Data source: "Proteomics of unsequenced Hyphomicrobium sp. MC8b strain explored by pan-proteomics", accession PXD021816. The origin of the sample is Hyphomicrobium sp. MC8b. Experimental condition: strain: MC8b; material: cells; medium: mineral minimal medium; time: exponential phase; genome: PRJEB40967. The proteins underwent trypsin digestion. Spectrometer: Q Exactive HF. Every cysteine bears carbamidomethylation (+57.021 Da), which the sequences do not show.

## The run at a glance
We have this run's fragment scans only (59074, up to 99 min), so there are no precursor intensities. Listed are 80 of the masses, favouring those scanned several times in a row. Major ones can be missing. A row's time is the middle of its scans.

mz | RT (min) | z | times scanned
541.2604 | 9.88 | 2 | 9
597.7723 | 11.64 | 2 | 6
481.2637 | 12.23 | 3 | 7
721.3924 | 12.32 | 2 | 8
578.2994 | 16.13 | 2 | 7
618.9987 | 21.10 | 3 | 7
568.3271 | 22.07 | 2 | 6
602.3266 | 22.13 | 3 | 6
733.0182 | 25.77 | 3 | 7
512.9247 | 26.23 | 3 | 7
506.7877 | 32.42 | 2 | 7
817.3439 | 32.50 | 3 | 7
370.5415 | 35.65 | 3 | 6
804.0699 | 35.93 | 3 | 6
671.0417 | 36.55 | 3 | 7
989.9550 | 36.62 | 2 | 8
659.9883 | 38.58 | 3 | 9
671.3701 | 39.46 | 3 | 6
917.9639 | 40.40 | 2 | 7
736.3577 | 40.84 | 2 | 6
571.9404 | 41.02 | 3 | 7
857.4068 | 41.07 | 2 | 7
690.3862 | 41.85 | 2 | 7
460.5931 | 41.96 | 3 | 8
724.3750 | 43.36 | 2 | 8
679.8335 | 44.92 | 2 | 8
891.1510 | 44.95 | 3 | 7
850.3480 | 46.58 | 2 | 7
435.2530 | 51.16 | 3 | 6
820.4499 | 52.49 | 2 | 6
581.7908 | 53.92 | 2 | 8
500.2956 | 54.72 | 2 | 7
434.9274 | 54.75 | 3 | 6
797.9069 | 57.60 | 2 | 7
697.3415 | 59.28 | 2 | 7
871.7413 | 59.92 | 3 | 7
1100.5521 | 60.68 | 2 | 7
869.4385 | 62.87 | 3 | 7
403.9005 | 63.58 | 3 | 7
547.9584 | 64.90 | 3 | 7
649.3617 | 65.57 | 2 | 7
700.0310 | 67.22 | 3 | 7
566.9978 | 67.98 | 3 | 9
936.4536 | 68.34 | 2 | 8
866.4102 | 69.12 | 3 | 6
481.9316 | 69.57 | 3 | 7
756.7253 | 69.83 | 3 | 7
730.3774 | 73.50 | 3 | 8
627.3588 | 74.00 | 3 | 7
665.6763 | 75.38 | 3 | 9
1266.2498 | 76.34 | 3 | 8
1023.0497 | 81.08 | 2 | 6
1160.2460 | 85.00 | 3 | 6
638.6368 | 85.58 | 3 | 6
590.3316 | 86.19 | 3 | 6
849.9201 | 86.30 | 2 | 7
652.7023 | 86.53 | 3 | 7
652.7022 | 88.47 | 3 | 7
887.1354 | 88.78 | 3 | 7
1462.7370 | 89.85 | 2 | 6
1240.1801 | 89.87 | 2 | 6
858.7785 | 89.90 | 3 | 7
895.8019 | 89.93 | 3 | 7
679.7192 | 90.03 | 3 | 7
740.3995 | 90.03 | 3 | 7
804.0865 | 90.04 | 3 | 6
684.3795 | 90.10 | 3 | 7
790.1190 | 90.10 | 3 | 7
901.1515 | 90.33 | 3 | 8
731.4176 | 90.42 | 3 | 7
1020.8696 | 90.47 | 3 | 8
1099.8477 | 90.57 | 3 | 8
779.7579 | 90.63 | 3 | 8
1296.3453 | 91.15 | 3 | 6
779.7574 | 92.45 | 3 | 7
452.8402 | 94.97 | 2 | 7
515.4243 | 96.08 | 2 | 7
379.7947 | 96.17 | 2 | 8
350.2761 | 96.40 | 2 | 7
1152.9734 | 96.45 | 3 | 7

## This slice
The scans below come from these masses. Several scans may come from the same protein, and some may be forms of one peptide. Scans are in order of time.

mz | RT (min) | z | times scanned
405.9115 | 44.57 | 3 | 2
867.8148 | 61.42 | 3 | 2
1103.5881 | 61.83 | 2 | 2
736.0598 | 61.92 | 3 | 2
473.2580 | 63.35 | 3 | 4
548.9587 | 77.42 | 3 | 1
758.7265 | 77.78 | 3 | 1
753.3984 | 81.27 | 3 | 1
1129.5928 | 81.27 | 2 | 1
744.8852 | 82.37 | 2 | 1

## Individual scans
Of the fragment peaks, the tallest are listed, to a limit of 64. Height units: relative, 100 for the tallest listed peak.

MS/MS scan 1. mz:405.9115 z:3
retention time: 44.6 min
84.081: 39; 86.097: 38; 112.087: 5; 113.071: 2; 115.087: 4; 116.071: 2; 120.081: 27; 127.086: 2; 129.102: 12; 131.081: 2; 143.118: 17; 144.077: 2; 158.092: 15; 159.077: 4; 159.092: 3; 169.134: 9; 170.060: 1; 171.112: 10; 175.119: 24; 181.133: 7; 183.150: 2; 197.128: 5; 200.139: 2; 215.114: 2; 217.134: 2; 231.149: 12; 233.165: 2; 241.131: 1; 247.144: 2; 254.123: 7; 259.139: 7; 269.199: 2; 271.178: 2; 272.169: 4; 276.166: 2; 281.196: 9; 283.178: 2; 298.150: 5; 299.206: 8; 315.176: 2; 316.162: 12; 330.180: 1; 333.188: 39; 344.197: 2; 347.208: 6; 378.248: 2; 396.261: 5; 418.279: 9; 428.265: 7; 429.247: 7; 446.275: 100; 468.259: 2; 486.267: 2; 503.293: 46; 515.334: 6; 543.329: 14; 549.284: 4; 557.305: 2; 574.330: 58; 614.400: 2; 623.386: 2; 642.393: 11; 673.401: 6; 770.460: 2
Interpretation: KAVFPVAGLGTR
Assignment confidence: 99%
Competing matches: none found
Annotated peaks: 175.12 y1, 276.17 y2, 333.19 y3, 503.29 y5, 574.33 y6, 673.40 y7, 200.14 b2, 299.21 b3, 446.28 b4, 543.33 b5, 272.17 b5^2+, 642.39 b6, 770.46 b8, 158.09 y1-NH3, 259.14 y2-NH3, 315.18 y3-H2O, 316.16 y3-NH3, 486.27 y5-NH3, 557.31 y6-NH3, 281.20 b3-H2O, 428.27 b4-H2O, 429.25 b4-NH3, 418.28 a4, 515.33 a5, 614.40 a6, 131.08 int GT-CO, 143.12 int AV-CO, 159.08 int GT, 169.13 int PV-CO, 171.11 int AV, 197.13 int PV, 247.14 int VF, 344.20 int VFP, 84.08 K-NH3 immonium, 86.10 L/I immonium, 112.09 R-NH3 immonium, 120.08 F immonium

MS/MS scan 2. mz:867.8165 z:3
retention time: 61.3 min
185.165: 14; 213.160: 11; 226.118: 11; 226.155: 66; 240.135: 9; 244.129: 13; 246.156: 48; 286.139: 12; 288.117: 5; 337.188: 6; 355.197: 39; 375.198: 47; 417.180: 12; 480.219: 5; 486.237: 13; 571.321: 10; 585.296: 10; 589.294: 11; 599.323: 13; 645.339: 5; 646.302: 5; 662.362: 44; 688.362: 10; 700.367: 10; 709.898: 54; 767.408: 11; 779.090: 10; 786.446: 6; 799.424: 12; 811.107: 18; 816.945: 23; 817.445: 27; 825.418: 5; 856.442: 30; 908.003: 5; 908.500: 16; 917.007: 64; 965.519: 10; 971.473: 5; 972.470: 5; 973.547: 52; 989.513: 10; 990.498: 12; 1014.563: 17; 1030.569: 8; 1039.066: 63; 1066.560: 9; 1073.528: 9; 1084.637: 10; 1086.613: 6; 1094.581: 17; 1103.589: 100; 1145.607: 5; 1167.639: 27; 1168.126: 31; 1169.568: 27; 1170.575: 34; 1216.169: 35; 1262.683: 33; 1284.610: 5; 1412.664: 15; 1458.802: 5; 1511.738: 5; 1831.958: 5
Interpretation: AVPKEMLTVVDRPVLQHVVDEAR
Assignment confidence: 90%
Competing matches: none found
Annotated peaks: 246.16 y2, 375.20 y3, 589.29 y5, 688.36 y6, 825.42 y7, 1066.56 y9, 1262.68 y11, 709.90 y12^2+, 767.41 y13^2+, 816.95 y14^2+, 917.01 y16^2+, 973.55 y17^2+, 1039.07 y18^2+, 1103.59 y19^2+, 1167.64 y20^2+, 1216.17 y21^2+, 811.11 y21^3+, 908.00 y16-H2O^2+, 908.50 y16-NH3^2+, 1094.58 y19-H2O^2+, 185.17 int VL-CO, 213.16 int VL, 226.16 int PK, 337.19 int PKE-H2O, 355.20 int PKE, 486.24 int PKEM, 599.32 int PKEML, 700.37 int PKEMLT, 817.45 y14^2+ iso1

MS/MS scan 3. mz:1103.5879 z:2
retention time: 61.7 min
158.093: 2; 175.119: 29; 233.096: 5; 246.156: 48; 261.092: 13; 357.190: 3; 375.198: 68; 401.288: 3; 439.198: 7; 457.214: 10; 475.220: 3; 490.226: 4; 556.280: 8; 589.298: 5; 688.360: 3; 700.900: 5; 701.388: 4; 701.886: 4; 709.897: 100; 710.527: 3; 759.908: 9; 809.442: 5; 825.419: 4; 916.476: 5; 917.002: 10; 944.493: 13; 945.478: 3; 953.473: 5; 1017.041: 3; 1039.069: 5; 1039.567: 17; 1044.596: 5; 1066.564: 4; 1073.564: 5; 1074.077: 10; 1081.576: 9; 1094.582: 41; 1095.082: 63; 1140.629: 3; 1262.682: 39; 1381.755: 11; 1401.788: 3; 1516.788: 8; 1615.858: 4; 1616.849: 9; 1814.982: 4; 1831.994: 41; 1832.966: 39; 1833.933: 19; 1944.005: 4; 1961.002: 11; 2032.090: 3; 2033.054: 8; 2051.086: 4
Against scan 2, this peptide measures about 395.27 Da lighter. Shared peaks include scan 2's y5, y6, y7, y9, y11, y12^2+, y16^2+ and y18^2+.
Interpretation: EMLTVVDRPVLQHVVDEAR
Assignment confidence: 99%
Competing matches: none found
Annotated peaks: 175.12 y1, 246.16 y2, 375.20 y3, 490.23 y4, 589.30 y5, 688.36 y6, 825.42 y7, 953.47 y8, 1066.56 y9, 1262.68 y11, 709.90 y12^2+, 1832.97 y16, 917.00 y16^2+, 1039.07 y18^2+, 261.09 b2, 475.22 b4, 944.49 b8, 1140.63 b10, 1381.76 b12, 759.91 b13^2+, 809.44 b14^2+, 1831.99 b16, 916.48 b16^2+, 1961.00 b17, 2032.09 b18, 158.09 y1-NH3, 357.19 y3-H2O, 1401.79 y12-NH3, 700.90 y12-H2O^2+, 701.39 y12-NH3^2+, 1516.79 y13-NH3, 1615.86 y14-NH3, 457.21 b4-H2O, 556.28 b5-H2O, 1814.98 b16-NH3, 1944.01 b17-NH3, 233.10 a2, 1094.58 precursor-H2O^2+, 1095.08 precursor-NH3^2+, 701.89 y12-NH3^2+ iso1

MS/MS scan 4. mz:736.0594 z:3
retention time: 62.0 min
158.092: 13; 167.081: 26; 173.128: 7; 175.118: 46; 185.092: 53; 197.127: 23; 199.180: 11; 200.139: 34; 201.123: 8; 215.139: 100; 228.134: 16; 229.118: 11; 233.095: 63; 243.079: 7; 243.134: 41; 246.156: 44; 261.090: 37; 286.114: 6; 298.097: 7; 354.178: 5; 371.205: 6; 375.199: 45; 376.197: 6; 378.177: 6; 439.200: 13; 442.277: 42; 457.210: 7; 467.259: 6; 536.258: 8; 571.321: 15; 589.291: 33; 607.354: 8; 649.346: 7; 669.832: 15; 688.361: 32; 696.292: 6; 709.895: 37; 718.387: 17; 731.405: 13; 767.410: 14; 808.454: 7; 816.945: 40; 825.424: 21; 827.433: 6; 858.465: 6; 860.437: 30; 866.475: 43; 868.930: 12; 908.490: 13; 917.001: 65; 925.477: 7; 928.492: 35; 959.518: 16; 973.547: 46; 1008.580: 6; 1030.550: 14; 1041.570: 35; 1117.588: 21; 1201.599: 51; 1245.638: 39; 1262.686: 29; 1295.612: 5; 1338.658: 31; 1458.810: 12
Same neutral mass as scan 3, in a different charge state and at about the same time. The peaks in common include that scan's y2, y3, y5, y6, y7, y11, y12^2+ and y16^2+.
Interpretation: EMLTVVDRPVLQHVVDEAR
Assignment confidence: 99%
Competing matches: none found
Annotated peaks: 175.12 y1, 246.16 y2, 375.20 y3, 589.29 y5, 688.36 y6, 825.42 y7, 1262.69 y11, 709.90 y12^2+, 767.41 y13^2+, 816.95 y14^2+, 866.48 y15^2+, 917.00 y16^2+, 973.55 y17^2+, 261.09 b2, 158.09 y1-NH3, 908.49 y16-NH3^2+, 1030.55 y18-NH3^2+, 243.08 b2-H2O, 457.21 b4-H2O, 233.10 a2, 173.13 int TV-CO, 197.13 int PV, 201.12 int TV, 215.14 int LT, 371.21 int VDR

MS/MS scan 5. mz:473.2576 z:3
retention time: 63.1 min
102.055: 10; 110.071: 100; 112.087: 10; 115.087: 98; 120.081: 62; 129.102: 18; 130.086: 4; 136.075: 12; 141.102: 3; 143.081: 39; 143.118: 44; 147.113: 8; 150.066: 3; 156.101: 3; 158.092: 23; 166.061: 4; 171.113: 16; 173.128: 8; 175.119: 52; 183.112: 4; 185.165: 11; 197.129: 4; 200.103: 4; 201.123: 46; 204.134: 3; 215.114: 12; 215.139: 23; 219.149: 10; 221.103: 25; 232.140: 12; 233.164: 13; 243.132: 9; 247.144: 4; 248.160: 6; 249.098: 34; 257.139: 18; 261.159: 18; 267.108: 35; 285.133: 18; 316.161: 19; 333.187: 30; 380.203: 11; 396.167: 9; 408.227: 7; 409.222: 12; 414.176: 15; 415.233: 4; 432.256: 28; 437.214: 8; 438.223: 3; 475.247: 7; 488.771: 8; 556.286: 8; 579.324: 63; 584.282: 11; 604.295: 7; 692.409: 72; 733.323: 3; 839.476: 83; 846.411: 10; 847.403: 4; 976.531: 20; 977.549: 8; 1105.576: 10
Interpretation: AAGIEHFIFVTGR
Assignment confidence: 99%
Competing matches: none found
Annotated peaks: 175.12 y1, 232.14 y2, 333.19 y3, 432.26 y4, 579.32 y5, 692.41 y6, 839.48 y7, 976.53 y8, 488.77 y8^2+, 1105.58 y9, 143.08 b2, 200.10 b3, 158.09 y1-NH3, 215.11 y2-NH3, 316.16 y3-NH3, 415.23 y4-NH3, 115.09 a2, 143.12 int GI-CO, 171.11 int GI, 173.13 int VT-CO, 183.11 int VT-H2O, 201.12 int VT, 215.14 int IE-CO, 219.15 int FV-CO, 233.16 int FI-CO, 243.13 int IE, 247.14 int FV, 249.10 int EH-H2O, 257.14 int HF-CO, 261.16 int FI, 267.11 int EH, 285.13 int HF, 396.17 int EHF-H2O, 408.23 int FIF, 414.18 int EHF, 437.21 int GIEH, 102.06 E immonium, 110.07 H immonium, 112.09 R-NH3 immonium, 120.08 F immonium

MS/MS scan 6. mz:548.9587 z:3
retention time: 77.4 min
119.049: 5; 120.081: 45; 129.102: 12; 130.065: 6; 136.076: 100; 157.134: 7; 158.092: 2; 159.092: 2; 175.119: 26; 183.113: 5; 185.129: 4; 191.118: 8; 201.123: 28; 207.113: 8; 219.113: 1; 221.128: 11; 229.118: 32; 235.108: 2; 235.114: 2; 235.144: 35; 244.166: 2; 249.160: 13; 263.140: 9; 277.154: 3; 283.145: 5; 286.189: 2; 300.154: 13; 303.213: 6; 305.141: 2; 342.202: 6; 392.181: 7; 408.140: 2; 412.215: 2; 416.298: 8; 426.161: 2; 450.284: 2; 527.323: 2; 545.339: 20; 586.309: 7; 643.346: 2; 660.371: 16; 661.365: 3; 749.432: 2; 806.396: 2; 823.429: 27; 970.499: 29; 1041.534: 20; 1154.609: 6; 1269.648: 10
Interpretation: VYIDLAFYDELKR
Assignment confidence: 99%
Competing matches: none found
Annotated peaks: 175.12 y1, 303.21 y2, 416.30 y3, 545.34 y4, 660.37 y5, 823.43 y6, 412.22 y6^2+, 970.50 y7, 1041.53 y8, 1154.61 y9, 1269.65 y10, 263.14 b2, 158.09 y1-NH3, 286.19 y2-NH3, 643.35 y5-NH3, 806.40 y6-NH3, 235.14 a2, 157.13 int LA-CO, 185.13 int LA, 191.12 int AF-CO, 201.12 int ID-CO, 219.11 int AF, 229.12 int ID, 249.16 int YI-CO, 277.15 int YI, 300.15 int DLA, 342.20 int IDL, 392.18 int YID, 408.14 int YDE, 120.08 F immonium, 136.08 Y immonium

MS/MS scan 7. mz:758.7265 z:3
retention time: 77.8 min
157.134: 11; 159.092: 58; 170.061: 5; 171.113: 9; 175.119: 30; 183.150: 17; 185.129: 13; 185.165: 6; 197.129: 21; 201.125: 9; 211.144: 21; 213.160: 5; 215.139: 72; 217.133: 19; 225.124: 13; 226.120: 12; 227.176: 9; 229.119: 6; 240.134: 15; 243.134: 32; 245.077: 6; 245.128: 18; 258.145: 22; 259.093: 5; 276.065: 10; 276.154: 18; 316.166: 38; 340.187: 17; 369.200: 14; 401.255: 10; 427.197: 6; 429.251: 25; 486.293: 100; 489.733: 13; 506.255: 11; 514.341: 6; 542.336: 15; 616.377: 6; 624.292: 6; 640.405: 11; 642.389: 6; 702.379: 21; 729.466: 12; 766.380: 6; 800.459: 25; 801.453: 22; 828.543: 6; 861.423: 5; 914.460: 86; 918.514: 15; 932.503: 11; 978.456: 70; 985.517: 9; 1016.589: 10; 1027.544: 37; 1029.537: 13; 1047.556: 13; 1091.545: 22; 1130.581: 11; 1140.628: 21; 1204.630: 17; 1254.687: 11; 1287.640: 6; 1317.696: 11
Interpretation: EIVGNEPFALLLPDM[Oxidation]LHHGR
Assignment confidence: 45%
Competing matches: EIVGNEPFALLLPDM[Oxidation]IHHGR [45%]
Leucine and isoleucine cannot be told apart here.
Annotated peaks, assuming the first: 175.12 y1, 369.20 y3, 506.26 y4, 766.38 y6, 978.46 y8, 489.73 y8^2+, 1091.55 y9, 1204.63 y10, 1317.70 y11, 243.13 b2, 702.38 y6-CH4SO, 914.46 y8-CH4SO, 1027.54 y9-CH4SO, 1140.63 y10-CH4SO, 225.12 b2-H2O, 624.29 b6-H2O, 215.14 a2, 316.17 int PFA, 429.25 int PFAL, 542.34 int PFALL

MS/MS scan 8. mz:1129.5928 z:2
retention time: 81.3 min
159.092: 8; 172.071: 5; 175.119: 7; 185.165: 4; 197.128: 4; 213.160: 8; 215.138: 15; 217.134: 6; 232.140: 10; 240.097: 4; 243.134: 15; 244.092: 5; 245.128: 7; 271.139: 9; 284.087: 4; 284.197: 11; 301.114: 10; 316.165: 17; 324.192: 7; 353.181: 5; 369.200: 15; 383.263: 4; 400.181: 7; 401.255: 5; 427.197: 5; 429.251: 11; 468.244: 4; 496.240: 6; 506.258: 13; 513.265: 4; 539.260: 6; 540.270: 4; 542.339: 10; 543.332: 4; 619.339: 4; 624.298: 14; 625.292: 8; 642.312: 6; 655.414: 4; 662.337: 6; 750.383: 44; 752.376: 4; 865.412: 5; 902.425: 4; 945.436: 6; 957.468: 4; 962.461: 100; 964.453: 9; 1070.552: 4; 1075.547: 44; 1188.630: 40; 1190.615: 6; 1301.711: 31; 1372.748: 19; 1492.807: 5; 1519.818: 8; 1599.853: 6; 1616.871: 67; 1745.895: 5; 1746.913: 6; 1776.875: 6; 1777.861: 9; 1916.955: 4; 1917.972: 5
Interpretation: EIVGNEPFALLLPDMLHHGR
Assignment confidence: 50%
Competing matches: EIVGNEPFALLLPDMIHHGR [50%]
Leucine and isoleucine cannot be told apart here.
Annotated peaks, assuming the first: 175.12 y1, 232.14 y2, 369.20 y3, 506.26 y4, 619.34 y5, 750.38 y6, 865.41 y7, 962.46 y8, 1075.55 y9, 1188.63 y10, 1301.71 y11, 1372.75 y12, 1519.82 y13, 1616.87 y14, 1745.90 y15, 1916.96 y17, 243.13 b2, 513.27 b5, 642.31 b6, 957.47 b9, 1070.55 b10, 945.44 y8-NH3, 1599.85 y14-NH3, 324.19 b3-H2O, 496.24 b5-NH3, 624.30 b6-H2O, 215.14 a2, 172.07 int GN, 185.17 int IV-CO, 213.16 int IV, 217.13 int PF-CO, 244.09 int NE, 245.13 int PF, 271.14 int VGN, 301.11 int GNE, 316.17 int PFA, 400.18 int VGNE, 429.25 int PFAL, 655.41 int PFALLL, 1917.97 y17 iso1

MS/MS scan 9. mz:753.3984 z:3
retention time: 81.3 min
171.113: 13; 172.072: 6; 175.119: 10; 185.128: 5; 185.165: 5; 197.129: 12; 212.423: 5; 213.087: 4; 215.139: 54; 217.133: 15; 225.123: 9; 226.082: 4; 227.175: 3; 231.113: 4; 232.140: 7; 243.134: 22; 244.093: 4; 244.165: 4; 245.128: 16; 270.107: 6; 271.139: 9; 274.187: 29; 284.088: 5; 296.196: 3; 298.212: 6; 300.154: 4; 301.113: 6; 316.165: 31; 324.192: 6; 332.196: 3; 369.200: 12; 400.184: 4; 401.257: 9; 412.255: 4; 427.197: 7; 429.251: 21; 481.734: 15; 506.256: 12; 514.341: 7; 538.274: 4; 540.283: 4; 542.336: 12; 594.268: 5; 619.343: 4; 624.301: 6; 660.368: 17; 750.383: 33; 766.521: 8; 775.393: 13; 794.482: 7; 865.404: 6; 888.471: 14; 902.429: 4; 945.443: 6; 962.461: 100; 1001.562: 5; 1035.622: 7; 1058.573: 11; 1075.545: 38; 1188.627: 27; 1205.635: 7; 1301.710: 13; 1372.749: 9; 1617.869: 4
Interpretation: EIVGNEPFALLLPDMLHHGR
Assignment confidence: 50%
Competing matches: EIVGNEPFALLLPDMIHHGR [50%]
Leucine and isoleucine cannot be told apart here.
Annotated peaks, assuming the first: 175.12 y1, 232.14 y2, 369.20 y3, 506.26 y4, 619.34 y5, 750.38 y6, 865.40 y7, 962.46 y8, 481.73 y8^2+, 1075.55 y9, 538.27 y9^2+, 1188.63 y10, 1301.71 y11, 1372.75 y12, 243.13 b2, 225.12 b2-H2O, 324.19 b3-H2O, 624.30 b6-H2O, 215.14 a2, 172.07 int GN, 185.13 int AL, 213.09 int PD, 217.13 int PF-CO, 226.08 int NE-H2O, 227.18 int LL, 244.09 int NE, 245.13 int PF, 271.14 int VGN, 298.21 int ALL, 301.11 int GNE, 316.17 int PFA, 332.20 int FAL, 400.18 int VGNE, 429.25 int PFAL, 542.34 int PFALL, 594.27 int PDMLH

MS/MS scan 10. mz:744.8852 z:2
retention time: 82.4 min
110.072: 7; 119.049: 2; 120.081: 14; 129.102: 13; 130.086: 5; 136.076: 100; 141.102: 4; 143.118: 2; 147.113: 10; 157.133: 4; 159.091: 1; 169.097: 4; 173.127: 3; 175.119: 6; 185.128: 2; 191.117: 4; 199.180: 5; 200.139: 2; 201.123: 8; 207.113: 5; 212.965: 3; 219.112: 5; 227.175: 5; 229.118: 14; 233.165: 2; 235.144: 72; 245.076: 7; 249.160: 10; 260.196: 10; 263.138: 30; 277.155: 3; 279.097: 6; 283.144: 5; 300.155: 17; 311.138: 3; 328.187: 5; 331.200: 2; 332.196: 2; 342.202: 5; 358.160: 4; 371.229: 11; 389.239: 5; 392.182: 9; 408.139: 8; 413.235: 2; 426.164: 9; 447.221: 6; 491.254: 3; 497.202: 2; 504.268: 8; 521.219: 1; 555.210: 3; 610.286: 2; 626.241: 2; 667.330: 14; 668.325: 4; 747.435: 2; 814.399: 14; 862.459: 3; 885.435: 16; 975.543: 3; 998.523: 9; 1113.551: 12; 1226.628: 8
Against scan 6, this peptide measures about 156.10 Da lighter. The peaks in common include scan 6's b2. Shifted by that mass: that scan's y2 to 147.11 (y1 here), y3 to 260.20 (y2 here), y4 to 389.24 (y3 here), y5 to 504.27 (y4 here), y6 to 667.33 (y5 here).
Interpretation: VYIDLAFYDELK
Assignment confidence: 99%
Competing matches: none found
Annotated peaks: 147.11 y1, 260.20 y2, 389.24 y3, 504.27 y4, 667.33 y5, 814.40 y6, 885.44 y7, 998.52 y8, 1113.55 y9, 1226.63 y10, 263.14 b2, 491.25 b4, 129.10 y1-H2O, 130.09 y1-NH3, 371.23 y3-H2O, 235.14 a2, 157.13 int LA-CO, 185.13 int LA, 191.12 int AF-CO, 201.12 int ID-CO, 219.11 int AF, 229.12 int ID, 245.08 int DE, 249.16 int YI-CO, 277.16 int YI, 279.10 int YD, 283.14 int FY-CO, 300.16 int DLA, 311.14 int FY, 332.20 int LAF, 342.20 int IDL, 358.16 int DEL, 392.18 int YID, 408.14 int YDE, 426.16 int FYD, 447.22 int DLAF, 497.20 int AFYD, 555.21 int FYDE, 120.08 F immonium, 136.08 Y immonium

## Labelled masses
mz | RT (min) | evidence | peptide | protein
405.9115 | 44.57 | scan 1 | KAVFPVAGLGTR | UTP--glucose-1-phosphate uridylyltransferase (A0A1I7MWC3)
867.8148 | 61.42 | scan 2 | AVPKEMLTVVDRPVLQHVVDEAR | UTP--glucose-1-phosphate uridylyltransferase (A0A1I7MWC3)
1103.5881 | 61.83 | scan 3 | EMLTVVDRPVLQHVVDEAR | UTP--glucose-1-phosphate uridylyltransferase (A0A1I7MWC3)
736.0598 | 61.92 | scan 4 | EMLTVVDRPVLQHVVDEAR | UTP--glucose-1-phosphate uridylyltransferase (A0A1I7MWC3)
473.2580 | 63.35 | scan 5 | AAGIEHFIFVTGR | UTP--glucose-1-phosphate uridylyltransferase (A0A1I7MWC3)
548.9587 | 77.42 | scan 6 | VYIDLAFYDELKR | Metalloprotease (A0A1I7NV51)
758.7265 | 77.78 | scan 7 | EIVGNEPFALLLPDM[Oxidation]LHHGR (I or L uncertain) | a variant or close relative of UTP--glucose-1-phosphate uridylyltransferase (A0A1I7MWC3)
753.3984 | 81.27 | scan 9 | EIVGNEPFALLLPDMLHHGR (I or L uncertain) | a variant or close relative of UTP--glucose-1-phosphate uridylyltransferase (A0A1I7MWC3)
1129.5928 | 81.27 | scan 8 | EIVGNEPFALLLPDMLHHGR (I or L uncertain) | a variant or close relative of UTP--glucose-1-phosphate uridylyltransferase (A0A1I7MWC3)
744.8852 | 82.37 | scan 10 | VYIDLAFYDELK | Metalloprotease (A0A1I7NV51)

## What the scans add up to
- Scans 1, 2, 3, 4, 5, 7, 8 and 9: 5 peptides of UTP--glucose-1-phosphate uridylyltransferase (SAMN04488557_0563, A0A1I7MWC3, Hyphomicrobium facile) or of its close relatives.
- Scans 6 and 10: 2 peptides of Metalloprotease (SAMN04488557_3718, A0A1I7NV51, Hyphomicrobium facile). These scans cover residues 166-178 of its 317 residues.